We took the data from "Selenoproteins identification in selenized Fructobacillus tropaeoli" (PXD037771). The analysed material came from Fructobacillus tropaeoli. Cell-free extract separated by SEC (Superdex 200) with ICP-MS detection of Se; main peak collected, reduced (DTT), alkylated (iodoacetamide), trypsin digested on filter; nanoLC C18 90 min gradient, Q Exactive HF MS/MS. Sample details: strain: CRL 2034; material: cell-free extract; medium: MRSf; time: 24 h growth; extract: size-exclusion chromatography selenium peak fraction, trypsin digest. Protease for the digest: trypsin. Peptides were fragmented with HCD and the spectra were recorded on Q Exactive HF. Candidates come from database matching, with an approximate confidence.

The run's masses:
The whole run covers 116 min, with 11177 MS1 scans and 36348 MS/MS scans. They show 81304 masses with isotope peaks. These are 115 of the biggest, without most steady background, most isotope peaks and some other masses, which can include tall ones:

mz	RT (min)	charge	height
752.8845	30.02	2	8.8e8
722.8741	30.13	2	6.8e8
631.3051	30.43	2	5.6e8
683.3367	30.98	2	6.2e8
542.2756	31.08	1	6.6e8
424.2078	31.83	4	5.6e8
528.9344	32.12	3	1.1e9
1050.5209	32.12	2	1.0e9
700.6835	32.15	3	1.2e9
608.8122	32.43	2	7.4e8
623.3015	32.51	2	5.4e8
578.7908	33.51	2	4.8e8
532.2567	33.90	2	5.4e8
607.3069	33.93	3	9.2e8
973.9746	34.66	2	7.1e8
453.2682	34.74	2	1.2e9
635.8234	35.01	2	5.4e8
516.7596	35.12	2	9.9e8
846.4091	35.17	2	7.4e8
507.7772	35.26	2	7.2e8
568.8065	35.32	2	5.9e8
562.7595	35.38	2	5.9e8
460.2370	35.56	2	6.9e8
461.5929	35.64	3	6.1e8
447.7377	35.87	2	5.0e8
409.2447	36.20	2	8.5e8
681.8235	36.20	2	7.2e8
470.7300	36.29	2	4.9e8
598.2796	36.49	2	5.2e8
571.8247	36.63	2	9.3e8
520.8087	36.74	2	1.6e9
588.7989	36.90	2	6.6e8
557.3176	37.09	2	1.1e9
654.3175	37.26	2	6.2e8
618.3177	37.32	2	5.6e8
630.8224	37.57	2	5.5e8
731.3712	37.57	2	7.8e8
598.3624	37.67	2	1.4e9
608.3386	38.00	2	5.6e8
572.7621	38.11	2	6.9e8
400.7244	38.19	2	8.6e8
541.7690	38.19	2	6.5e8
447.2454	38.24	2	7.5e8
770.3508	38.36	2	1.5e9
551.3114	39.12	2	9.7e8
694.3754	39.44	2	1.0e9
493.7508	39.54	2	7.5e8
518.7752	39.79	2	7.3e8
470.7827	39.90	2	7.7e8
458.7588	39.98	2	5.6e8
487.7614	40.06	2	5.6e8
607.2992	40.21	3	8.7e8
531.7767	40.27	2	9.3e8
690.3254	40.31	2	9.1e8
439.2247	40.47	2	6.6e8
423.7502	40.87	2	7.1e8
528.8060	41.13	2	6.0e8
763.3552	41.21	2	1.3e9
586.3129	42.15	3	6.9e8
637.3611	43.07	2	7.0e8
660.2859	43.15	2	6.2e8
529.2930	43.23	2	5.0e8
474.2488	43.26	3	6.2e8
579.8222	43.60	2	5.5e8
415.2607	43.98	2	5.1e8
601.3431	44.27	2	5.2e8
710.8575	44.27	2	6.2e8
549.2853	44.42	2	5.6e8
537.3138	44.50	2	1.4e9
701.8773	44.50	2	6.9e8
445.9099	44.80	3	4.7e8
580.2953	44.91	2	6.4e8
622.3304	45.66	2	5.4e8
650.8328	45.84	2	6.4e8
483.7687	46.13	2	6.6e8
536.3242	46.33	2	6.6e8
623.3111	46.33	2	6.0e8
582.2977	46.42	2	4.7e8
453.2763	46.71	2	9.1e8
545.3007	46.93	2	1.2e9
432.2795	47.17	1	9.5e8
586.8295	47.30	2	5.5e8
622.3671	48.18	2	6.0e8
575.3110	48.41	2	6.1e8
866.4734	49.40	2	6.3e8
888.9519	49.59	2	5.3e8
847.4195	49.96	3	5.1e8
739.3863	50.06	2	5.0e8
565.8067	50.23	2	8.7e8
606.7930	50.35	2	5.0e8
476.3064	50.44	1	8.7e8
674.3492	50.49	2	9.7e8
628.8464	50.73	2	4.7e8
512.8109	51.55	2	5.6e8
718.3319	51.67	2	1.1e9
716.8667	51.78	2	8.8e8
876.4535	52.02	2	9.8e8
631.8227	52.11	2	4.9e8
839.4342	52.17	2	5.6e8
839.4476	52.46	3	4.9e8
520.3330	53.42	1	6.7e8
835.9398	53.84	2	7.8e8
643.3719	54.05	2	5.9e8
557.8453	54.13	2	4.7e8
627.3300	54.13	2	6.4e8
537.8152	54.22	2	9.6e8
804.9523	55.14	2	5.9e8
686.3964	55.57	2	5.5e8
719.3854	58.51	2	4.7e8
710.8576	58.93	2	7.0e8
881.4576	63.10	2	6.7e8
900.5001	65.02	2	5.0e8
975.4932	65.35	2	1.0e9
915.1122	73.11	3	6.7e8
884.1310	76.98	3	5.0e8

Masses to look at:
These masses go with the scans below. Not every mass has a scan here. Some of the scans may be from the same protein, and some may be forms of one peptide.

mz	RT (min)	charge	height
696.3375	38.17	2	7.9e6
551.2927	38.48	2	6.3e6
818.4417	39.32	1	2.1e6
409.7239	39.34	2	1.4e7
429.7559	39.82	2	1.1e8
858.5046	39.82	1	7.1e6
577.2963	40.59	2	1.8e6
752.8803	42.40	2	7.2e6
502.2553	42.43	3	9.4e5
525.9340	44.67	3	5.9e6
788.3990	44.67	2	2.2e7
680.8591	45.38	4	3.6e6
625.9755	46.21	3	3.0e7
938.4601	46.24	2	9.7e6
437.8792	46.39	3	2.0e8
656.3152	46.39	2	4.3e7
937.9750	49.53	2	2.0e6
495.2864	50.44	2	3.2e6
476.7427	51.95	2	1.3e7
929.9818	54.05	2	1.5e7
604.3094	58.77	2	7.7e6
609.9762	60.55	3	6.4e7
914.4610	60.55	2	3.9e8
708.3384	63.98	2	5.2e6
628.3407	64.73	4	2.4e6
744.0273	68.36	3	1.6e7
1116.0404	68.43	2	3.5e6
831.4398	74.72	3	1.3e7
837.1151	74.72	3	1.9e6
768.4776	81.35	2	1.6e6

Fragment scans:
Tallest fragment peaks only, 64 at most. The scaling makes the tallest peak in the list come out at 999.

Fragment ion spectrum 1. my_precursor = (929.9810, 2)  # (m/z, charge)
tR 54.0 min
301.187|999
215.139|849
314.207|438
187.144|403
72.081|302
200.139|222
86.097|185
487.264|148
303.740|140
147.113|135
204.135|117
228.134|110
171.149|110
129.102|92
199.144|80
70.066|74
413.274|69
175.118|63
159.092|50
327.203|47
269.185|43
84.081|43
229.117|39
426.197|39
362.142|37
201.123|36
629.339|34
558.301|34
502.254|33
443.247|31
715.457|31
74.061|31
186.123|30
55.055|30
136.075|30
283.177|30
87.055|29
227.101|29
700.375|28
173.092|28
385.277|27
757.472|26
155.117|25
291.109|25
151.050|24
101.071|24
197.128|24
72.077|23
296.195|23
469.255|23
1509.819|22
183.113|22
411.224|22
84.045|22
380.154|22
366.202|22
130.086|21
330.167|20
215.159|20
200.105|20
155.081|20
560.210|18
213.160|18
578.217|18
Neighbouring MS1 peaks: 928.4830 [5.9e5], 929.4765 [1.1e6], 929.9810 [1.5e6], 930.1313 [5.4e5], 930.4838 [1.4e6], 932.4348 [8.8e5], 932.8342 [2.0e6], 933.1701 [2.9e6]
Marked peaks: 301.187 is y3, 215.139 is b2, 314.207 is b3, 187.144 is a2, 72.081 is imm(V), 86.097 is imm(L/I), 487.264 is y4, 147.113 is y1, 204.135 is y2, 171.149 is int(VV-28), 129.102 is y1-18, 199.144 is int(VV), 70.066 is imm(P), 413.274 is b4, 159.092 is imm(W), 84.081 is imm(K-17), 229.117 is int(VE), 201.123 is int(TV), 629.339 is y6, 558.301 is y5, 74.061 is a1, 186.123 is y2-18, 283.177 is y3-18, 87.055 is imm(N), 700.375 is y7, 385.277 is a4, 197.128 is b2-18, 296.195 is b3-18, 469.255 is y4-18, 183.113 is int(TV-18), 84.045 is imm(E-18), 130.086 is y1-17, 155.081 is int(PG), 213.160 is int(LV)
Possible identities:
#1 TLVVENNGTVMAAAWPGK isolated at M+1 98%
From: CDP-diacylglycerol--glycerol-3-phosphate 3-phosphatidyltransferase (FTRO_0013660, A0A3F3HCK4)

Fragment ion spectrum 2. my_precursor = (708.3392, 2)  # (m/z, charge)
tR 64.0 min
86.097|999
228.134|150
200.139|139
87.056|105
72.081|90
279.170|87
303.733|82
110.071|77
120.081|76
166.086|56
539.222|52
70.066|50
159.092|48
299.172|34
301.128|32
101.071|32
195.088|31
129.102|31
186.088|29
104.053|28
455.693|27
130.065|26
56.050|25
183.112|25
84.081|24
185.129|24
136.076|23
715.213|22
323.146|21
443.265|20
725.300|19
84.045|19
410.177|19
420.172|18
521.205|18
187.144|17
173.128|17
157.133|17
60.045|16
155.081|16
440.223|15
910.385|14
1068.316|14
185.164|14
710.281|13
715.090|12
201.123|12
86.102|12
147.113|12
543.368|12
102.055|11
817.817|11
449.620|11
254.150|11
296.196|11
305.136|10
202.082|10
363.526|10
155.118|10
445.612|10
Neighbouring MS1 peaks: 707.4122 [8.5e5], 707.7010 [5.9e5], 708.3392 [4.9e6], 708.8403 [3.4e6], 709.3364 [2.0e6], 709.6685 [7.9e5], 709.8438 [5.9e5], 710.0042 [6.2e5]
Marked peaks: 86.097 is imm(L/I), 228.134 is int(LN), 200.139 is int(LN-28), 87.056 is imm(N), 279.170 is y2, 110.071 is imm(H), 120.081 is imm(F), 166.086 is y1, 539.222 is b5, 159.092 is imm(W), 299.172 is int(NAL), 301.128 is int(WN), 101.071 is imm(Q), 195.088 is b2, 186.088 is int(GQ), 455.693 is b8^2+, 185.129 is int(AL), 323.146 is b3, 725.300 is b6, 84.045 is imm(E-18), 410.177 is b4, 420.172 is b7^2+, 521.205 is b5-18, 157.133 is int(AL-28), 60.045 is imm(S), 910.385 is b8, 102.055 is imm(E), 305.136 is b3-18
Possible identities:
#1 HGQSEWNALNLF 99%
From: 2,3-bisphosphoglycerate-dependent phosphoglycerate mutase (gpmA, A0A3F3HHC1)

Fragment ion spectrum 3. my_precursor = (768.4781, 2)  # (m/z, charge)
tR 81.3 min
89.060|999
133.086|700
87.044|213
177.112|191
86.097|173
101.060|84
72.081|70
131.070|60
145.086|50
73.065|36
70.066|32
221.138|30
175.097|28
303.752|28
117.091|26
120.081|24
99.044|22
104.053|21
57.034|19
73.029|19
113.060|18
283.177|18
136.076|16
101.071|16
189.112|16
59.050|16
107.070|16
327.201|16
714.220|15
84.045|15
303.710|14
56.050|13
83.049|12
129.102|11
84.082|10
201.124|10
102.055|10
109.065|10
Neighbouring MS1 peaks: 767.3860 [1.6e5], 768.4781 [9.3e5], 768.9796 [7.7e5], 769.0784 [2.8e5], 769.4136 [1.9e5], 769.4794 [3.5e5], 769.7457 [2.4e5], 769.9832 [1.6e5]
Marked peaks: -
Possible identities: none found

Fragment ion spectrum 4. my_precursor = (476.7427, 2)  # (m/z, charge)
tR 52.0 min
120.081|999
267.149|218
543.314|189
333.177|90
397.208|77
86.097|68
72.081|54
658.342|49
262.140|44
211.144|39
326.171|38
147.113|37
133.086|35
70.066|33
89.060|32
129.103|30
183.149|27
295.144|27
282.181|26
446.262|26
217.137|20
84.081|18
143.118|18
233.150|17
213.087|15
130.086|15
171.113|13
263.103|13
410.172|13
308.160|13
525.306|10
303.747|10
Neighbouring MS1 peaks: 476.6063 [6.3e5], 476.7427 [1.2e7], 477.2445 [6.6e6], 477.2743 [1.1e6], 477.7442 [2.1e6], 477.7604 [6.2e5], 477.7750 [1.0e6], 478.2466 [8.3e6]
Marked peaks: 120.081 is imm(F), 267.149 is a2, 543.314 is y5, 333.177 is y3, 397.208 is int(DPLA), 86.097 is imm(L/I), 658.342 is y6, 262.140 is y2, 211.144 is int(PL), 326.171 is int(DPL), 147.113 is y1, 70.066 is imm(P), 129.103 is y1-18, 183.149 is int(PL-28), 295.144 is b2, 282.181 is int(PLA), 446.262 is y4, 84.081 is imm(K-17), 213.087 is int(DP), 130.086 is y1-17, 263.103 is int(FD), 410.172 is b3, 525.306 is y5-18
Possible identities:
#1 FFDPLADK 99%
From: CDP-diacylglycerol--glycerol-3-phosphate 3-phosphatidyltransferase (FTRO_0013660, A0A3F3HCK4)

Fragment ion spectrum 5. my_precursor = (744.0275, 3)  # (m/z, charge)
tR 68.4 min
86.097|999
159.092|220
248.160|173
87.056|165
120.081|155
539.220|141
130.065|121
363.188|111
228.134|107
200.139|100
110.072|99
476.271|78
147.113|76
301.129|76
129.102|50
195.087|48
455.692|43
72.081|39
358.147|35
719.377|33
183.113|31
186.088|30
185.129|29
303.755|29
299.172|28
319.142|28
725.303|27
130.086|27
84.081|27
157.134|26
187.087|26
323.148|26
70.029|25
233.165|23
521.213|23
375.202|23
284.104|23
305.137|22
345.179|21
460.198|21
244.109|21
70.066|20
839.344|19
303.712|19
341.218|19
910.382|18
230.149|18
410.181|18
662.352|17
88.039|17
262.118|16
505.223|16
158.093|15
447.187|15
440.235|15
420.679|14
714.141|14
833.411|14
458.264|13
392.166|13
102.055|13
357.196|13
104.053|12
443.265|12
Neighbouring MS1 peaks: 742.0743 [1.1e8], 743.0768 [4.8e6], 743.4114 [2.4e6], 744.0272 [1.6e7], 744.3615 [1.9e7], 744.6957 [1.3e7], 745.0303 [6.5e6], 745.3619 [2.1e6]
Compared with scan 2, this peptide measures about 814.40 Da heavier. Shared peaks include that scan's b2, b3, b4, b5, b6, b8 and b8^2+.
Marked peaks: 86.097 is imm(L/I), 159.092 is imm(W), 248.160 is y2, 87.056 is imm(N), 120.081 is imm(F), 539.220 is b5, 363.188 is y3, 228.134 is int(LN), 200.139 is int(LN-28), 110.072 is imm(H), 476.271 is y4, 147.113 is y1, 301.129 is int(WN), 129.102 is y1-18, 195.087 is b2, 455.692 is b8^2+, 719.377 is y6, 186.088 is int(GQ), 185.129 is int(AL), 299.172 is int(NAL), 319.142 is int(FNG), 725.303 is b6, 130.086 is y1-17, 84.081 is imm(K-17), 157.134 is int(AL-28), 323.148 is b3, 521.213 is b5-18, 375.202 is int(NLF), 305.137 is b3-18, 345.179 is y3-18, 244.109 is int(GW), 839.344 is b7, 341.218 is int(LNL), 910.382 is b8, 230.149 is y2-18, 410.181 is b4, 662.352 is y5, 88.039 is imm(D), 262.118 is int(FN), 505.223 is int(FNGW), 158.093 is int(GQ-28), 447.187 is b8-17^2+, 833.411 is y7, 458.264 is y4-18, 392.166 is b4-18, 102.055 is imm(E), 357.196 is int(GWI)
Possible identities:
#1 HGQSEWNALNLFNGWIDTK 99%
From: 2,3-bisphosphoglycerate-dependent phosphoglycerate mutase (gpmA, A0A3F3HHC1)

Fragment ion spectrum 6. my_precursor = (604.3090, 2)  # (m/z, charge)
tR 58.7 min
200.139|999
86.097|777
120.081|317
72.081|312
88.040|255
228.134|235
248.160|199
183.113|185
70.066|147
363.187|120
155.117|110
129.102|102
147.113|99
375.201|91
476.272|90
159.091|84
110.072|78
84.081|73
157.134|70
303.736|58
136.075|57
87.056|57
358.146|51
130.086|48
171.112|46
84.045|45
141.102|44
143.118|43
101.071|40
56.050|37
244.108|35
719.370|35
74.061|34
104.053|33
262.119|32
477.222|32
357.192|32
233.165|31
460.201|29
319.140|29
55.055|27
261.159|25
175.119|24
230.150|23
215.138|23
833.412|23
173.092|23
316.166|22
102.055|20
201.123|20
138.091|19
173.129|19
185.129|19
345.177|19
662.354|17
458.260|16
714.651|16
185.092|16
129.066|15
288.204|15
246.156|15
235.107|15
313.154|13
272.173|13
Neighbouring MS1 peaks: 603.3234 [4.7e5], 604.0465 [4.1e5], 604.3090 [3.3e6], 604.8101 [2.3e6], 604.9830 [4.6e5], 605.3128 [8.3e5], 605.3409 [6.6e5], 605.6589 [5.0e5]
Compared with scan 5, the neutral mass is about 1022.46 Da lighter. Recurring here: that scan's y1, y2, y3, y4, y5, y6 and y7.
Marked peaks: 200.139 is a2, 86.097 is imm(L/I), 120.081 is imm(F), 88.040 is imm(D), 228.134 is b2, 248.160 is y2, 363.187 is y3, 129.102 is y1-18, 147.113 is y1, 375.201 is b3, 476.272 is y4, 159.091 is imm(W), 84.081 is imm(K-17), 87.056 is a1, 130.086 is y1-17, 244.108 is int(GW), 719.370 is y6, 74.061 is imm(T), 262.119 is int(FN), 357.192 is b3-18, 233.165 is int(LF-28), 319.140 is int(FNG), 261.159 is int(LF), 230.150 is y2-18, 833.412 is y7, 345.177 is y3-18, 662.354 is y5, 458.260 is y4-18
Possible identities:
#1 NLFNGWIDTK 99%
From: 2,3-bisphosphoglycerate-dependent phosphoglycerate mutase (gpmA, A0A3F3HHC1)

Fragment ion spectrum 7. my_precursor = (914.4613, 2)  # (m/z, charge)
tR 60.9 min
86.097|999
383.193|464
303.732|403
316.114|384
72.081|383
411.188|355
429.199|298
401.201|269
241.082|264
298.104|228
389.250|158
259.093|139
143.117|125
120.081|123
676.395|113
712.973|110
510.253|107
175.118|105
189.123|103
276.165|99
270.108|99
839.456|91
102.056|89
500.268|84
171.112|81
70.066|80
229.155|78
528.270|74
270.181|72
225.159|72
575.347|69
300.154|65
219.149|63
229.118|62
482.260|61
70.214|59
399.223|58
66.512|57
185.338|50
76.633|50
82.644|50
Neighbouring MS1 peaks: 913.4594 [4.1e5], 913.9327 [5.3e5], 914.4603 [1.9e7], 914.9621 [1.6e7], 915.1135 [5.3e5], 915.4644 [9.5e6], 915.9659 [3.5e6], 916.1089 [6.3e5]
Marked peaks: 86.097 is imm(L/I), 316.114 is b3, 72.081 is imm(V), 411.188 is b4-18, 429.199 is b4, 401.201 is a4, 241.082 is b2-18, 298.104 is b3-18, 389.250 is y3, 259.093 is b2, 143.117 is int(GL-28), 120.081 is imm(F), 676.395 is y6, 510.253 is b5-18, 175.118 is y1, 276.165 is y2, 839.456 is y7, 102.056 is a1, 500.268 is a5, 171.112 is int(GL), 528.270 is b5, 270.181 is int(GLV), 575.347 is y5, 300.154 is int(EGL), 399.223 is int(EGLV)
Possible identities:
#1 EEGLVFDQAYTSVLTR 99%
From: 2,3-bisphosphoglycerate-dependent phosphoglycerate mutase (gpmA, A0A3F3HHC1)

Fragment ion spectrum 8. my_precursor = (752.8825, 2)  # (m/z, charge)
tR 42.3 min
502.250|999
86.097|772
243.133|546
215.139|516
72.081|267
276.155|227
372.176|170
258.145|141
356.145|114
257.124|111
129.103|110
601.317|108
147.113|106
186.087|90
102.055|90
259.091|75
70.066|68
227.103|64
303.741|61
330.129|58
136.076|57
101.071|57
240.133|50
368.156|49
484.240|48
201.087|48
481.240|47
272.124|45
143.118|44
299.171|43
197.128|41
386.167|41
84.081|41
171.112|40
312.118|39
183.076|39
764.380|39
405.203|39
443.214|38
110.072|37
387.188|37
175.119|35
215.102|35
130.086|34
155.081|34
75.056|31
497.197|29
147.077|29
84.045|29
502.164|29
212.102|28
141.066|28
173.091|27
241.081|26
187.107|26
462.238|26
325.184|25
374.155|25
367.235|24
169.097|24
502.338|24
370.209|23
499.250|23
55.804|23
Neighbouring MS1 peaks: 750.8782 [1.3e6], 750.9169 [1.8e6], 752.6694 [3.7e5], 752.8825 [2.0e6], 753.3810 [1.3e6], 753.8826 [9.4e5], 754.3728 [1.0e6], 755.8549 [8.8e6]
Marked peaks: 502.250 is y4, 86.097 is imm(L/I), 243.133 is b2, 215.139 is a2, 72.081 is imm(V), 276.155 is y2, 372.176 is b3, 258.145 is y2-18, 356.145 is int(PEE), 257.124 is int(AGQ), 129.103 is y1-18, 601.317 is y5, 147.113 is y1, 186.087 is int(GQ), 102.055 is imm(E), 259.091 is int(EE), 70.066 is imm(P), 227.103 is int(PE), 330.129 is int(EEA), 136.076 is imm(Y), 101.071 is imm(Q), 484.240 is y4-18, 201.087 is int(EA), 299.171 is int(GQL), 197.128 is int(VP), 386.167 is int(EAGQ), 84.081 is imm(K-17), 312.118 is int(EEA-18), 183.076 is int(EA-18), 764.380 is y6, 443.214 is b4, 387.188 is y3-18, 130.086 is y1-17, 84.045 is imm(E-18), 173.091 is int(EA-28), 241.081 is int(EE-18), 370.209 is int(AGQL)
Possible identities:
#1 LEEAGQLYVPEEK 99%
From: 2,3-bisphosphoglycerate-dependent phosphoglycerate mutase (gpmA, A0A3F3HHC1)

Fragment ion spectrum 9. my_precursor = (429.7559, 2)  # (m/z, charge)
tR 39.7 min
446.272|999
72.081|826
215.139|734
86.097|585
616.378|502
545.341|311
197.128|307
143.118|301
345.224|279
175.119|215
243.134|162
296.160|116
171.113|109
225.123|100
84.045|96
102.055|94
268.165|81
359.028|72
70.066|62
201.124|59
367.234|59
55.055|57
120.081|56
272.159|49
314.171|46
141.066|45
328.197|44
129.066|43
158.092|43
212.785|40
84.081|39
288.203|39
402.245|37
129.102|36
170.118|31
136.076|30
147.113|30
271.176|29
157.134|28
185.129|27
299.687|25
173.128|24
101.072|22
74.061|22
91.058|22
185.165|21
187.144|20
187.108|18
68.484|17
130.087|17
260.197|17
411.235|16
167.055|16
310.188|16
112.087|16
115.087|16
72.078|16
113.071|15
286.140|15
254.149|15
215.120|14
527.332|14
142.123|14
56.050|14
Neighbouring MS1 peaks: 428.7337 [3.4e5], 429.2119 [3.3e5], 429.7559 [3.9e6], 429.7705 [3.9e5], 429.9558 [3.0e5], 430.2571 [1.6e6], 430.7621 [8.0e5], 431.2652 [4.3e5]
Marked peaks: 446.272 is y4, 72.081 is imm(V), 215.139 is a2, 86.097 is imm(L/I), 616.378 is y6, 545.341 is y5, 143.118 is int(AV-28), 345.224 is y3, 175.119 is y1, 243.134 is b2, 296.160 is b3-18, 171.113 is int(AV), 225.123 is b2-18, 84.045 is imm(E-18), 102.055 is a1, 201.124 is int(VT), 272.159 is int(AVT), 314.171 is b3, 328.197 is y3-17, 158.092 is y1-17, 288.203 is y2, 271.176 is y2-17, 157.134 is int(LA-28), 185.129 is int(LA), 299.687 is y6-18^2+, 173.128 is int(VT-28), 74.061 is imm(T), 112.087 is imm(R-17), 254.149 is int(AVT-18), 527.332 is y5-18
Possible identities:
#1 ELAVTGLR 99%
From: CDP-diacylglycerol--glycerol-3-phosphate 3-phosphatidyltransferase (FTRO_0013660, A0A3F3HCK4)

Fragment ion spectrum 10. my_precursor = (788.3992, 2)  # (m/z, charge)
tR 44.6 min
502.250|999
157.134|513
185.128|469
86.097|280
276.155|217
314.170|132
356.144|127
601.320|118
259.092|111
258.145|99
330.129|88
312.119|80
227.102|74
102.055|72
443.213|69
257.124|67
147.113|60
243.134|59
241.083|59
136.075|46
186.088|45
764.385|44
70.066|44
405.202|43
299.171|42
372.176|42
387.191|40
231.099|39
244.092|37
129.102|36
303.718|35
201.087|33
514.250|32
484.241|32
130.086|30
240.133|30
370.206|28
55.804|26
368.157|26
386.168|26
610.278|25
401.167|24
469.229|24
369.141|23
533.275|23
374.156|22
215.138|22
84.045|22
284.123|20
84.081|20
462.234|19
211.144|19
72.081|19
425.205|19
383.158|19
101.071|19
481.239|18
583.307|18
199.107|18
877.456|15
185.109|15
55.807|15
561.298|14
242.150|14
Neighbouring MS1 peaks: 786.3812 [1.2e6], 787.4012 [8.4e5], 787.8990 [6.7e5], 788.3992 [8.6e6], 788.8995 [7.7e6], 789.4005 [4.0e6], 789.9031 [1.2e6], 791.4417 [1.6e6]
Against scan 8, this peptide measures about 71.03 Da heavier. The peaks in common include scan 8's y1, y2, y4, y5 and y6. Shifted by that mass: that scan's b2 to 314.170 (b3 here), b3 to 443.213 (b4 here), b4 to 514.250 (b5 here).
Marked peaks: 502.250 is y4, 157.134 is a2, 185.128 is b2, 86.097 is imm(L/I), 276.155 is y2, 314.170 is b3, 356.144 is int(PEE), 601.320 is y5, 259.092 is int(EE), 258.145 is y2-18, 330.129 is int(EEA), 312.119 is int(EEA-18), 227.102 is int(PE), 102.055 is imm(E), 443.213 is b4, 257.124 is int(AGQ), 147.113 is y1, 243.134 is int(LE), 241.083 is int(EE-18), 136.075 is imm(Y), 186.088 is int(GQ), 764.385 is y6, 70.066 is imm(P), 405.202 is y3, 299.171 is int(GQL), 372.176 is int(LEE), 387.191 is y3-18, 231.099 is int(EE-28), 129.102 is y1-18, 201.087 is int(EA), 514.250 is b5, 484.241 is y4-18, 130.086 is y1-17, 370.206 is int(AGQL), 386.168 is int(EAGQ), 215.138 is int(LE-28), 84.045 is imm(E-18), 84.081 is imm(K-17), 462.234 is int(GQLY), 72.081 is imm(V), 425.205 is b4-18, 101.071 is imm(Q), 583.307 is y5-18, 199.107 is int(PE-28), 877.456 is y7, 242.150 is int(QL)
Possible identities:
#1 ALEEAGQLYVPEEK 99%
From: 2,3-bisphosphoglycerate-dependent phosphoglycerate mutase (gpmA, A0A3F3HHC1)

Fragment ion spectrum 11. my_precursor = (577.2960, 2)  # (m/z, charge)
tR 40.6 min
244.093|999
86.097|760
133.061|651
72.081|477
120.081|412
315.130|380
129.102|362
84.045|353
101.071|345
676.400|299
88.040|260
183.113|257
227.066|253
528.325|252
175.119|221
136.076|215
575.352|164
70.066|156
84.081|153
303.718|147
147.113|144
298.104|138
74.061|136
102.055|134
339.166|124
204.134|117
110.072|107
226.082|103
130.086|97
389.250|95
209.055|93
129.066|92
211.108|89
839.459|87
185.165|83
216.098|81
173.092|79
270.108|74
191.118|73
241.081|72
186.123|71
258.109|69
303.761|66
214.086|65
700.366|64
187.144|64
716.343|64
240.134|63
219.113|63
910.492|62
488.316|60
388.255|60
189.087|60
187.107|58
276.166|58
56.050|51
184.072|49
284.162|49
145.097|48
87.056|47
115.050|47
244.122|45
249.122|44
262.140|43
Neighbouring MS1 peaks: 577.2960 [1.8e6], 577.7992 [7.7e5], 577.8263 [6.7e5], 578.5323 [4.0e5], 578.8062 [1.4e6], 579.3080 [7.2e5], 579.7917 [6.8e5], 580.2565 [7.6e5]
Relative to scan 7, this peptide measures about 674.33 Da lighter. The peaks in common include that scan's y1, y2, y3, y5, y6 and y7.
Marked peaks: 244.093 is b2, 86.097 is imm(L/I), 72.081 is imm(V), 315.130 is b3, 84.045 is imm(Q-17), 101.071 is imm(Q), 676.400 is y6, 88.040 is a1, 227.066 is b2-17, 175.119 is y1, 136.076 is imm(Y), 575.352 is y5, 298.104 is b3-17, 74.061 is imm(T), 226.082 is b2-18, 389.250 is y3, 839.459 is y7, 216.098 is a2, 910.492 is y8, 488.316 is y4, 189.087 is int(TS), 187.107 is int(SV), 276.166 is y2
Possible identities:
#1 DQAYTSVLTR 99%
From: 2,3-bisphosphoglycerate-dependent phosphoglycerate mutase (gpmA, A0A3F3HHC1)

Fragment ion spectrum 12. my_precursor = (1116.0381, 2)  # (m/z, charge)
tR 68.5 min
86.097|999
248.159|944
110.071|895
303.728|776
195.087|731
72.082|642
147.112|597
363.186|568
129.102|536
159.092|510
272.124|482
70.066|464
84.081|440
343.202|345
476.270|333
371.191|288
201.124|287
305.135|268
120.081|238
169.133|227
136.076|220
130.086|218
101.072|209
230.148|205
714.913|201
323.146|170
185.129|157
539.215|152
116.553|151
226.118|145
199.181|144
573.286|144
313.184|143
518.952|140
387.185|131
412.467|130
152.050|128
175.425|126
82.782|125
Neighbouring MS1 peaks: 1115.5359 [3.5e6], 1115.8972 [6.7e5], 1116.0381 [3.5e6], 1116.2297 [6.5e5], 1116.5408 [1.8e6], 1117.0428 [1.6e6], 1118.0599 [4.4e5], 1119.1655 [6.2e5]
Marked peaks: 86.097 is imm(L/I), 248.159 is y2, 110.071 is imm(H), 195.087 is b2, 147.112 is y1, 363.186 is y3, 129.102 is y1-18, 159.092 is imm(W), 84.081 is imm(K-17), 476.270 is y4, 305.135 is b3-18, 120.081 is imm(F), 130.086 is y1-17, 101.072 is imm(Q), 230.148 is y2-18, 323.146 is b3, 185.129 is int(AL), 539.215 is b5
Possible identities:
#1 HGQSEWNALNLFNGWIDTK isolated at M+1 85%
From: 2,3-bisphosphoglycerate-dependent phosphoglycerate mutase (gpmA, A0A3F3HHC1)

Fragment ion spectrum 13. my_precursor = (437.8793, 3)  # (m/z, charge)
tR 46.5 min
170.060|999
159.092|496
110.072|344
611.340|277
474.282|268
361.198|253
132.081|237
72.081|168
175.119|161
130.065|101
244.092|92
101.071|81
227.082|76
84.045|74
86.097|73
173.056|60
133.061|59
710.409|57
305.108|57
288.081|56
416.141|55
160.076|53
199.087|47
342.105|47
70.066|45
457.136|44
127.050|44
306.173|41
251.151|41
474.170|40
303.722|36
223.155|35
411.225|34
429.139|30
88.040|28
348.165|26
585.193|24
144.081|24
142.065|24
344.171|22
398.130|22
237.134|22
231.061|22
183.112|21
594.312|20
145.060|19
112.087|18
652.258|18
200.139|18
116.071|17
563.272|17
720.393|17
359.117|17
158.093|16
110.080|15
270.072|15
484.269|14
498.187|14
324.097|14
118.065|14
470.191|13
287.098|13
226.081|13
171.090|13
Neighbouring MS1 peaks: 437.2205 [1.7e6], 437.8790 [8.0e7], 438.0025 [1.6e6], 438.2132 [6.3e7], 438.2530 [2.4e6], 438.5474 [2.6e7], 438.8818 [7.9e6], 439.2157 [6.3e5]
Marked peaks: 159.092 is imm(W), 110.072 is imm(H), 611.340 is y4, 474.282 is y3, 361.198 is y2, 72.081 is imm(V), 175.119 is y1, 244.092 is int(DQ), 101.071 is imm(Q), 84.045 is imm(Q-17), 86.097 is imm(L/I), 173.056 is int(GD), 710.409 is y5, 288.081 is int(GDD), 416.141 is int(GDDQ), 306.173 is y4^2+, 251.151 is int(HI), 223.155 is int(HI-28), 411.225 is y6-17^2+, 88.040 is imm(D), 585.193 is b5-17, 344.171 is y2-17, 237.134 is int(VH), 231.061 is int(DD), 594.312 is y4-17, 145.060 is int(GD-28), 112.087 is imm(R-17), 563.272 is y9^2+, 359.117 is int(DDQ), 158.093 is y1-17
Possible identities:
#1 WGDDQVHIWR 99%
From: 2,3-bisphosphoglycerate-dependent phosphoglycerate mutase (gpmA, A0A3F3HHC1)

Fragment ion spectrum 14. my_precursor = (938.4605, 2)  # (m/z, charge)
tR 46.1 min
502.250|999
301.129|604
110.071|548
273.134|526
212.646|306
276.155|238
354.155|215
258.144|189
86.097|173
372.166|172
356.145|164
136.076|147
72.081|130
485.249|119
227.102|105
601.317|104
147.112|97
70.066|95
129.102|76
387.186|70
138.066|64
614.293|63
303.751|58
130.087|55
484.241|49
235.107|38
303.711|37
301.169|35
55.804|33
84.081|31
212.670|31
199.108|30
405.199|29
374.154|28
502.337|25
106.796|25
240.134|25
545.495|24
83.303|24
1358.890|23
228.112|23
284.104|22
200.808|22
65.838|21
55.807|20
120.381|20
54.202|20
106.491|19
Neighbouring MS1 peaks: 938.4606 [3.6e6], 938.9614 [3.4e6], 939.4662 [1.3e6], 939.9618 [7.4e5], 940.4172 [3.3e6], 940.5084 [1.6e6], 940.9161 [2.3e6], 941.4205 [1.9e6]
Against scan 10, this peptide measures about 300.12 Da heavier. The peaks in common include scan 10's y1, y2, y3, y4 and y5. Shifted by that mass: that scan's b2 to 485.249 (b4 here), b3 to 614.293 (b5 here).
Marked peaks: 502.250 is y4, 301.129 is b2, 110.071 is imm(H), 273.134 is a2, 276.155 is y2, 354.155 is b3-18, 258.144 is y2-18, 86.097 is imm(L/I), 372.166 is b3, 356.145 is int(PEE), 136.076 is imm(Y), 72.081 is imm(V), 485.249 is b4, 227.102 is int(PE), 601.317 is y5, 147.112 is y1, 70.066 is imm(P), 129.102 is y1-18, 387.186 is y3-18, 614.293 is b5, 130.087 is y1-17, 484.241 is y4-18, 235.107 is int(YA), 84.081 is imm(K-17), 199.108 is int(PE-28), 405.199 is y3
Possible identities:
#1 HYALEEAGQLYVPEEK 99%
From: 2,3-bisphosphoglycerate-dependent phosphoglycerate mutase (gpmA, A0A3F3HHC1)

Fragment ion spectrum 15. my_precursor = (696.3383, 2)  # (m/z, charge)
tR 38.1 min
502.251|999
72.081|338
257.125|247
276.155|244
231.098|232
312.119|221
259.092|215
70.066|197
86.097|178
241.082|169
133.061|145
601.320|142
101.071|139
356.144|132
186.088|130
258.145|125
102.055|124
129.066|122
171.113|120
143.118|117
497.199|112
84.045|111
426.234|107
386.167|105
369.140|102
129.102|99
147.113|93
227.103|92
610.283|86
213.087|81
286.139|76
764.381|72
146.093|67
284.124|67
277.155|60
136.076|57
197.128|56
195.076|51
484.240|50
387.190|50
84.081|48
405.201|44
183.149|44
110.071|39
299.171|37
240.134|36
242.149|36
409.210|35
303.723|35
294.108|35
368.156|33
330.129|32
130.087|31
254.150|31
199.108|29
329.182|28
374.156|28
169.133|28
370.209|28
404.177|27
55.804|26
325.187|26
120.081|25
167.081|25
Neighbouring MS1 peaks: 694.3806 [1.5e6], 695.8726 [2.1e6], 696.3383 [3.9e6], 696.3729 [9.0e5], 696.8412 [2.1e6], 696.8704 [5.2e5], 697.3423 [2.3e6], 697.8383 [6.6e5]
Relative to scan 8, the neutral mass is about 113.09 Da lighter. Shared peaks include scan 8's y1, y2, y4, y5 and y6. Shifted by that mass: that scan's b3 to 259.092 (b2 here), b4 to 330.129 (b3 here).
Marked peaks: 502.251 is y4, 72.081 is imm(V), 257.125 is int(AGQ), 276.155 is y2, 231.098 is a2, 312.119 is b3-18, 259.092 is b2, 70.066 is imm(P), 86.097 is imm(L/I), 241.082 is b2-18, 601.320 is y5, 101.071 is imm(Q), 356.144 is int(PEE), 186.088 is int(GQ), 258.145 is y2-18, 102.055 is a1, 129.066 is int(AG), 497.199 is b5-18, 84.045 is imm(E-18), 386.167 is int(EAGQ), 369.140 is b4-18, 129.102 is y1-18, 147.113 is y1, 227.103 is int(PE), 610.283 is b6-18, 764.381 is y6, 277.155 is int(LY), 136.076 is imm(Y), 197.128 is int(VP), 484.240 is y4-18, 387.190 is y3-18, 84.081 is imm(K-17), 405.201 is y3, 299.171 is int(GQL), 242.149 is int(QL), 330.129 is b3, 130.087 is y1-17, 199.108 is int(PE-28), 169.133 is int(VP-28), 370.209 is int(AGQL)
Possible identities:
#1 EEAGQLYVPEEK 99%
From: 2,3-bisphosphoglycerate-dependent phosphoglycerate mutase (gpmA, A0A3F3HHC1)

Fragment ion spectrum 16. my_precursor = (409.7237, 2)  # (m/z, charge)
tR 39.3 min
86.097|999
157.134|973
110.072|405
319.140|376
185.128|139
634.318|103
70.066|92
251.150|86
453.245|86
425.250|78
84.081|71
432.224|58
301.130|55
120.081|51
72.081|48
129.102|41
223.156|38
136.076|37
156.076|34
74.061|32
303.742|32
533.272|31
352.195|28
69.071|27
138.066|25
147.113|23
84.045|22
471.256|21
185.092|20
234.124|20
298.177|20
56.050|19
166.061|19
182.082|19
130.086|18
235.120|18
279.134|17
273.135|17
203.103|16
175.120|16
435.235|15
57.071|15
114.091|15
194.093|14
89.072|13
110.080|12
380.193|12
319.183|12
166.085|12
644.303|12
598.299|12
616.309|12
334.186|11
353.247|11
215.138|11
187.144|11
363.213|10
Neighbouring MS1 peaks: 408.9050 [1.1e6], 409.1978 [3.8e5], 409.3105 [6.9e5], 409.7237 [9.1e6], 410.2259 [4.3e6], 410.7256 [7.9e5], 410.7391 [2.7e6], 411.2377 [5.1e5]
Marked peaks: 86.097 is imm(L/I), 157.134 is a2, 110.072 is imm(H), 319.140 is y2, 185.128 is b2, 634.318 is y5, 251.150 is int(LH), 453.245 is int(TTLH), 432.224 is y3, 301.130 is y2-18, 223.156 is int(LH-28), 136.076 is imm(Y), 74.061 is imm(T), 533.272 is y4, 352.195 is int(TLH), 185.092 is int(TT-18), 182.082 is y1, 203.103 is int(TT), 319.183 is b6^2+, 616.309 is y5-18, 334.186 is int(TLH-18), 215.138 is int(IT), 187.144 is int(IT-28)
Possible identities:
#1 AITTLHY 95%
From: 2,3-bisphosphoglycerate-dependent phosphoglycerate mutase (gpmA, A0A3F3HHC1)

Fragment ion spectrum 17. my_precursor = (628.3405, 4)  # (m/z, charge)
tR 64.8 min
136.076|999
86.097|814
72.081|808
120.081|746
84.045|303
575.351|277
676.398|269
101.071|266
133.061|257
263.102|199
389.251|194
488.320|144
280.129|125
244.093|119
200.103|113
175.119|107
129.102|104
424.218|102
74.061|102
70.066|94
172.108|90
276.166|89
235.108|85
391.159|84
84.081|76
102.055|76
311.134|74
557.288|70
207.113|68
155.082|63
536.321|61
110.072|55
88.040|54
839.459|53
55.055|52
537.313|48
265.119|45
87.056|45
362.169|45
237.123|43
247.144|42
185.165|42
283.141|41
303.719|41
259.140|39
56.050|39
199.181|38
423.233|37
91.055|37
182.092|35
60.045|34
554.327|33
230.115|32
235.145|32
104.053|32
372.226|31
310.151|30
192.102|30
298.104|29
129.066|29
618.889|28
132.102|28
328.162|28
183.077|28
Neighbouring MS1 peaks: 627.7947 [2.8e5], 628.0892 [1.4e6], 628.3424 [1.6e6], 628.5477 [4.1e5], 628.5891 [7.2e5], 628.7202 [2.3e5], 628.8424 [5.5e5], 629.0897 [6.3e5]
Marked peaks: 136.076 is imm(Y), 86.097 is imm(L/I), 72.081 is imm(V), 120.081 is imm(F), 84.045 is imm(E-18), 575.351 is y5, 676.398 is y6, 101.071 is a1, 263.102 is int(FD), 389.251 is y3, 488.320 is y4, 244.093 is int(DQ), 200.103 is b2, 175.119 is y1, 424.218 is b5-17, 74.061 is imm(T), 172.108 is a2, 276.166 is y2, 235.108 is int(AY), 391.159 is int(FDQ), 84.081 is imm(K-17), 102.055 is imm(E), 311.134 is b4-17, 207.113 is int(AY-28), 536.321 is b6-18, 88.040 is imm(D), 839.459 is y7, 265.119 is int(YT), 362.169 is int(VFD), 237.123 is int(YT-28), 247.144 is int(VF), 259.140 is y2-17, 423.233 is b5-18, 182.092 is b2-18, 60.045 is imm(S), 554.327 is b6, 372.226 is y3-17, 310.151 is b4-18, 129.066 is int(AG), 328.162 is b4, 183.077 is b2-17
Possible identities:
#1 QAGALLKEEGLVFDQAYTSVLTR isolated at M+1 90%
From: 2,3-bisphosphoglycerate-dependent phosphoglycerate mutase (gpmA, A0A3F3HHC1)

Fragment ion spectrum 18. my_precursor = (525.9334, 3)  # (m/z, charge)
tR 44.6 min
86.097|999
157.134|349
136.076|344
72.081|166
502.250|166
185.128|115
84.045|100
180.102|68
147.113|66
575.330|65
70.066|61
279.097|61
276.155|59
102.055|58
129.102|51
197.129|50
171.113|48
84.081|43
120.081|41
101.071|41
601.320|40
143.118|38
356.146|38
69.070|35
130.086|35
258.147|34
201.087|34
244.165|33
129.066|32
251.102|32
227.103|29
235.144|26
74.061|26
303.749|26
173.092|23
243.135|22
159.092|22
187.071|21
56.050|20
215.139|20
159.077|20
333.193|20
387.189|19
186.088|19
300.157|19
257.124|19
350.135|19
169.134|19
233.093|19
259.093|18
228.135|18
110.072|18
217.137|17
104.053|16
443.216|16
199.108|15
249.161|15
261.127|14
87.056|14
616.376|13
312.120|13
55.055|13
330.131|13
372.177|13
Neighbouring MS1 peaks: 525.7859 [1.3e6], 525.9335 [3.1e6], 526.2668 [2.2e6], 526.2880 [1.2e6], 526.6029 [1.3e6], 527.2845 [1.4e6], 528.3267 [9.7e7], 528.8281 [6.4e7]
The same neutral mass as scan 10, in a different charge state and at about the same time. Shared peaks include scan 10's b2, b4, y1, y2, y4 and y5.
Marked peaks: 86.097 is imm(L/I), 157.134 is a2, 136.076 is imm(Y), 72.081 is imm(V), 502.250 is y4, 185.128 is b2, 84.045 is imm(E-18), 147.113 is y1, 70.066 is imm(P), 276.155 is y2, 102.055 is imm(E), 129.102 is y1-18, 197.129 is int(VP), 84.081 is imm(K-17), 101.071 is imm(Q), 601.320 is y5, 356.146 is int(PEE), 130.086 is y1-17, 258.147 is y2-18, 201.087 is int(EA), 129.066 is int(AG), 227.103 is int(PE), 74.061 is y1^2+, 173.092 is int(EA-28), 243.135 is int(LE), 215.139 is int(LE-28), 387.189 is y3-18, 186.088 is int(GQ), 257.124 is int(AGQ), 169.134 is int(VP-28), 259.093 is int(EE), 443.216 is b4, 199.108 is int(PE-28), 312.120 is int(EEA-18), 330.131 is int(EEA), 372.177 is int(LEE)
Possible identities:
#1 ALEEAGQLYVPEEK 60%
From: 2,3-bisphosphoglycerate-dependent phosphoglycerate mutase (gpmA, A0A3F3HHC1), if the peptide is right

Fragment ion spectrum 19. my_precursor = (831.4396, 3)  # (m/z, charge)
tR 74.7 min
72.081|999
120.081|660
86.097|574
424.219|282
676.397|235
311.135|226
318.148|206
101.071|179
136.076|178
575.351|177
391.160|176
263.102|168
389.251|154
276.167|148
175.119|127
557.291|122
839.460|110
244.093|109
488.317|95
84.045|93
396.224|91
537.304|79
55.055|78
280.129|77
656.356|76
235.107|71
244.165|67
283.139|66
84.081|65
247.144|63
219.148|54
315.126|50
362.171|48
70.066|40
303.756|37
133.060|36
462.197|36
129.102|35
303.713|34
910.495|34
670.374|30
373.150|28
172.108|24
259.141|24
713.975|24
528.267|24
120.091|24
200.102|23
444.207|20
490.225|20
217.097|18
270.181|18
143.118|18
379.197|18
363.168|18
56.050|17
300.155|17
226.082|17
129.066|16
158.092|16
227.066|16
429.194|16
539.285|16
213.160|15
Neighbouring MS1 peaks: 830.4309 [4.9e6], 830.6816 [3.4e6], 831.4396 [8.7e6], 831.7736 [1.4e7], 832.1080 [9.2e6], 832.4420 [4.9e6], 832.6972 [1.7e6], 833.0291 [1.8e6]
Against scan 7, the neutral mass is about 664.39 Da heavier. The peaks in common include that scan's y1, y2, y3, y5, y6 and y7.
Marked peaks: 72.081 is imm(V), 120.081 is imm(F), 86.097 is imm(L/I), 424.219 is b5, 676.397 is y6, 311.135 is b4, 101.071 is imm(Q), 136.076 is imm(Y), 575.351 is y5, 391.160 is int(FDQ), 263.102 is int(FD), 389.251 is y3, 276.167 is y2, 175.119 is y1, 839.460 is y7, 244.093 is int(DQ), 488.317 is y4, 84.045 is a1, 396.224 is a5, 537.304 is b6, 235.107 is int(AY), 283.139 is a4, 84.081 is imm(K-17), 247.144 is int(VF), 219.148 is int(VF-28), 362.171 is int(VFD), 462.197 is int(FDQA), 910.495 is y8, 172.108 is int(QA-28), 259.141 is y2-17, 200.102 is int(QA), 444.207 is int(KEEG), 270.181 is int(GLV), 363.168 is int(QAY), 300.155 is int(EGL), 129.066 is int(AG), 158.092 is y1-17, 213.160 is int(LV)
Possible identities:
#1 (pyro)-QAGALLKEEGLVFDQAYTSVLTR 99%
From: 2,3-bisphosphoglycerate-dependent phosphoglycerate mutase (gpmA, A0A3F3HHC1)

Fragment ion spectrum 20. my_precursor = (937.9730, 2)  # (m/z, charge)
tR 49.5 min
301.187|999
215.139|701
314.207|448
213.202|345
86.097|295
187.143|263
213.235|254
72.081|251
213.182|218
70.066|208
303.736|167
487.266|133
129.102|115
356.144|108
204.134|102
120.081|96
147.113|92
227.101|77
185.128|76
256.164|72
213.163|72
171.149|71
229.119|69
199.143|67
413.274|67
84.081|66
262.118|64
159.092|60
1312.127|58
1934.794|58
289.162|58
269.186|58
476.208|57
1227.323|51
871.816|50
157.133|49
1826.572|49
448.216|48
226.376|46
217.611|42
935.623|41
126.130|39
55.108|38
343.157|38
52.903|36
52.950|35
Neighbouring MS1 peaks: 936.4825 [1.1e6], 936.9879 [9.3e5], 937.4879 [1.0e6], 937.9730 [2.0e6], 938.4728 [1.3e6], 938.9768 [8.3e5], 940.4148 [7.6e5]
Marked peaks: 301.187 is y3, 215.139 is b2, 314.207 is b3, 86.097 is imm(L/I), 187.143 is a2, 72.081 is imm(V), 70.066 is imm(P), 487.266 is y4, 129.102 is y1-18, 204.134 is y2, 147.113 is y1, 171.149 is int(VV-28), 229.119 is int(VE), 199.143 is int(VV), 413.274 is b4, 84.081 is imm(K-17), 159.092 is imm(W)
Possible identities:
#1 TLVVENN(deam)GTVM(ox)AAAWPGK 60%
#2 TLVVEN(deam)NGTVM(ox)AAAWPGK 10%
From: CDP-diacylglycerol--glycerol-3-phosphate 3-phosphatidyltransferase (FTRO_0013660, A0A3F3HCK4), if the peptide is right

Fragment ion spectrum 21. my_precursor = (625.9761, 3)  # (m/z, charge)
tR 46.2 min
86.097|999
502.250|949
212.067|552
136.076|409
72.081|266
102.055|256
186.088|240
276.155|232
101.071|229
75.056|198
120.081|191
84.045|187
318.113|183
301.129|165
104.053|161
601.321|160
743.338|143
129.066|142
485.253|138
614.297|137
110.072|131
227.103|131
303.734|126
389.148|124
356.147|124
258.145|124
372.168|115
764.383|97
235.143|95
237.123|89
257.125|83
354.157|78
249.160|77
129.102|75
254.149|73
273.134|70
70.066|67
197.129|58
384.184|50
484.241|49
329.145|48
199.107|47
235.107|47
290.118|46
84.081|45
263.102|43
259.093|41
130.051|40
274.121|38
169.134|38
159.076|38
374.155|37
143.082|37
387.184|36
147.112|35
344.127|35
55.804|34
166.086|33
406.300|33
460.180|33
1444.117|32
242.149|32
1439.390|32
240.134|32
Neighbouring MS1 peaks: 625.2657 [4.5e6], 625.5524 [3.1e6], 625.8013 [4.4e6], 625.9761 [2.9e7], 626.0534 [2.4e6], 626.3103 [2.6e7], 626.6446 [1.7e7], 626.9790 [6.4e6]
The same neutral mass as scan 14, at another charge and at about the same time. Recurring here: that scan's b2, b3, b4, b5, y1, y2, y4 and y5.
Marked peaks: 86.097 is imm(L/I), 502.250 is y4, 136.076 is imm(Y), 72.081 is imm(V), 102.055 is imm(E), 186.088 is int(GQ), 276.155 is y2, 101.071 is imm(Q), 84.045 is imm(E-18), 301.129 is b2, 601.321 is y5, 743.338 is b6, 129.066 is int(AG), 485.253 is b4, 614.297 is b5, 110.072 is imm(H), 227.103 is int(PE), 356.147 is int(PEE), 258.145 is y2-18, 372.168 is b3, 764.383 is y6, 257.125 is int(AGQ), 354.157 is b3-18, 129.102 is y1-18, 273.134 is a2, 70.066 is imm(P), 197.129 is int(VP), 484.241 is y4-18, 199.107 is int(PE-28), 235.107 is int(YA), 84.081 is imm(K-17), 259.093 is int(EE), 169.134 is int(VP-28), 387.184 is y3-18, 147.112 is y1, 242.149 is int(QL)
Possible identities:
#1 HYALEEAGQLYVPEEK 99%
From: 2,3-bisphosphoglycerate-dependent phosphoglycerate mutase (gpmA, A0A3F3HHC1)

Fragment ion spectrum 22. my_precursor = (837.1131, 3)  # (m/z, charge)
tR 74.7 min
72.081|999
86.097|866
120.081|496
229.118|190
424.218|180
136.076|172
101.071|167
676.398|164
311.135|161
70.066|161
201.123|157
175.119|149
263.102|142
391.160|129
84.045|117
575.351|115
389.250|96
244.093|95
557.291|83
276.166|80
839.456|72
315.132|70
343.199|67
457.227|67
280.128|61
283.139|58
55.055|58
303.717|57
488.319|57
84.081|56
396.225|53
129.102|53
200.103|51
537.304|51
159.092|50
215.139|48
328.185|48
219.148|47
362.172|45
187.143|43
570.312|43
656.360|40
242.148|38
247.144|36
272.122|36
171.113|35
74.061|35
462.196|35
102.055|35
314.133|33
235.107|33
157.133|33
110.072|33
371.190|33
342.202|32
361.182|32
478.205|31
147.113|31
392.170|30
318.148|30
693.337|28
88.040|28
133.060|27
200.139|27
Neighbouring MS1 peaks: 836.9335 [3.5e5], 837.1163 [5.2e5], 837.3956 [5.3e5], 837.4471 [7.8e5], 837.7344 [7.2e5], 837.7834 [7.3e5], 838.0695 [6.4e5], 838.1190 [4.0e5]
Relative to scan 19, the neutral mass is about 17.02 Da heavier. Shared peaks include that scan's y1, y2, y3, y4, y5, y6 and y7.
Marked peaks: 72.081 is imm(V), 86.097 is imm(L/I), 120.081 is imm(F), 424.218 is b5-17, 136.076 is imm(Y), 101.071 is a1, 676.398 is y6, 311.135 is b4-17, 175.119 is y1, 263.102 is int(FD), 391.160 is int(FDQ), 84.045 is imm(E-18), 575.351 is y5, 389.250 is y3, 244.093 is int(DQ), 276.166 is y2, 839.456 is y7, 315.132 is int(DQA), 488.319 is y4, 84.081 is imm(K-17), 200.103 is b2, 537.304 is b6-17, 215.139 is int(LT), 219.148 is int(VF-28), 362.172 is int(VFD), 187.143 is int(LT-28), 242.148 is int(GAL), 247.144 is int(VF), 171.113 is int(GL), 74.061 is imm(T), 462.196 is int(FDQA), 102.055 is imm(E), 235.107 is int(AY), 88.040 is imm(D)
Possible identities:
#1 QAGALLKEEGLVFDQAYTSVLTR 90%
From: 2,3-bisphosphoglycerate-dependent phosphoglycerate mutase (gpmA, A0A3F3HHC1)
Likely also present: DLVELYWQVADPTDATGQFADR (3+, m/z 837.40): 229.118 is b2, 328.185 is b3, 361.182 is y3, 457.227 is b4, 570.312 is b5

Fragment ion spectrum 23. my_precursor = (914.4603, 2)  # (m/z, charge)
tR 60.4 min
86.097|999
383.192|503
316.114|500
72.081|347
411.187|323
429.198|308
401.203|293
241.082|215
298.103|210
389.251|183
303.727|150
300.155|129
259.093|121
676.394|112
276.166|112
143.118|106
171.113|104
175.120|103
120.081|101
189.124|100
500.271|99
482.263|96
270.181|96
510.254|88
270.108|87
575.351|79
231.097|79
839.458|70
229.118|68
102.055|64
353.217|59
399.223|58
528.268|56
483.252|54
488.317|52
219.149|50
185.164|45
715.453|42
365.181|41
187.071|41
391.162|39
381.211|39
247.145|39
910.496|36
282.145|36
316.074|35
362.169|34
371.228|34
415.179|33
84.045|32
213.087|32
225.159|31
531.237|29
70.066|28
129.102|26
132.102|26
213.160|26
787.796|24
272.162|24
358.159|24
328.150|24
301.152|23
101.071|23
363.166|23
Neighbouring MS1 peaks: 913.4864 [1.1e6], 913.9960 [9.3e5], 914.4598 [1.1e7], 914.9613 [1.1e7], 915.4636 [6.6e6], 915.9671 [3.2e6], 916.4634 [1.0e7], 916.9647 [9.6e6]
Same precursor as scan 7 and at about the same time. Recurring here: scan 7's b4, b5, y1, y2, y3, y5, y6 and y7.
Marked peaks: 86.097 is imm(L/I), 316.114 is b3, 72.081 is imm(V), 411.187 is b4-18, 429.198 is b4, 401.203 is a4, 241.082 is b2-18, 298.103 is b3-18, 389.251 is y3, 300.155 is int(EGL), 259.093 is b2, 676.394 is y6, 276.166 is y2, 143.118 is int(GL-28), 171.113 is int(GL), 175.120 is y1, 120.081 is imm(F), 500.271 is a5, 270.181 is int(GLV), 510.254 is b5-18, 575.351 is y5, 231.097 is a2, 839.458 is y7, 102.055 is a1, 399.223 is int(EGLV), 528.268 is b5, 488.317 is y4, 219.149 is int(VF-28), 185.164 is int(LV-28), 187.071 is int(EG), 391.162 is int(FDQ), 247.145 is int(VF), 910.496 is y8, 282.145 is int(EGL-18), 362.169 is int(VFD), 84.045 is imm(E-18), 213.160 is int(LV), 101.071 is imm(Q), 363.166 is int(QAY)
Possible identities:
#1 EEGLVFDQAYTSVLTR 99%
From: 2,3-bisphosphoglycerate-dependent phosphoglycerate mutase (gpmA, A0A3F3HHC1)

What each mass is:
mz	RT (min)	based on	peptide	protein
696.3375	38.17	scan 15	EEAGQLYVPEEK	gpmA
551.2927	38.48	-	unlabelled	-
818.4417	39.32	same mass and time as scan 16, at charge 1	AITTLHY	gpmA
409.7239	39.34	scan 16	AITTLHY	gpmA
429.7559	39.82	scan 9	ELAVTGLR	CDP-diacylglycerol--glycerol-3-phosphate 3-phosphatidyltransferase (A0A3F3HCK4)
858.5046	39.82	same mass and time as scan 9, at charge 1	ELAVTGLR	CDP-diacylglycerol--glycerol-3-phosphate 3-phosphatidyltransferase (A0A3F3HCK4)
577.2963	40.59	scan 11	DQAYTSVLTR	gpmA
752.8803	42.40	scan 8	LEEAGQLYVPEEK	gpmA
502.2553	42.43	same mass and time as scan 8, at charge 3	LEEAGQLYVPEEK	gpmA
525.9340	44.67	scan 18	ALEEAGQLYVPEEK (uncertain)	gpmA, if the peptide is right
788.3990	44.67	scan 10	ALEEAGQLYVPEEK	gpmA
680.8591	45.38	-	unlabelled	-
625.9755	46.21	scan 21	HYALEEAGQLYVPEEK	gpmA
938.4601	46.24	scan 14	HYALEEAGQLYVPEEK	gpmA
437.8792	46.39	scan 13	WGDDQVHIWR	gpmA
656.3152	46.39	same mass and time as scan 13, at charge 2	WGDDQVHIWR	gpmA
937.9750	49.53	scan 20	TLVVENN(deam)GTVM(ox)AAAWPGK (uncertain)	CDP-diacylglycerol--glycerol-3-phosphate 3-phosphatidyltransferase (A0A3F3HCK4), if the peptide is right
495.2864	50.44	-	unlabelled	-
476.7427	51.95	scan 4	FFDPLADK	CDP-diacylglycerol--glycerol-3-phosphate 3-phosphatidyltransferase (A0A3F3HCK4)
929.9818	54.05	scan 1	TLVVENNGTVMAAAWPGK isolated at M+1	CDP-diacylglycerol--glycerol-3-phosphate 3-phosphatidyltransferase (A0A3F3HCK4)
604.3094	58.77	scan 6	NLFNGWIDTK	gpmA
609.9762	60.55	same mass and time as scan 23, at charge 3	EEGLVFDQAYTSVLTR	gpmA
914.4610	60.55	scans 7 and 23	EEGLVFDQAYTSVLTR	gpmA
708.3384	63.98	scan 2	HGQSEWNALNLF	gpmA
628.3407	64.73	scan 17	QAGALLKEEGLVFDQAYTSVLTR isolated at M+1	gpmA
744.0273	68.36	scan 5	HGQSEWNALNLFNGWIDTK	gpmA
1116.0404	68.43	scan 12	HGQSEWNALNLFNGWIDTK isolated at M+1	gpmA
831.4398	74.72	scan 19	(pyro)-QAGALLKEEGLVFDQAYTSVLTR	gpmA
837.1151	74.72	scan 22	QAGALLKEEGLVFDQAYTSVLTR	gpmA
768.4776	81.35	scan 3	unlabelled	-

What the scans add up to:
- Scans 1, 4 and 9: 3 peptides of CDP-diacylglycerol--glycerol-3-phosphate 3-phosphatidyltransferase (FTRO_0013660, A0A3F3HCK4). These scans cover residues 74-81 and 109-134 of its 192 residues. Scan 20 may belong here too.
- Scans 2, 5, 6, 7, 8, 10, 11, 12, 13, 14, 15, 16, 17, 19, 21, 22 and 23: 12 peptides of 2,3-bisphosphoglycerate-dependent phosphoglycerate mutase (gpmA, A0A3F3HHC1). These scans cover residues 9-27, 38-81 and 105-114 of its 237 residues. Scan 18 may belong here too.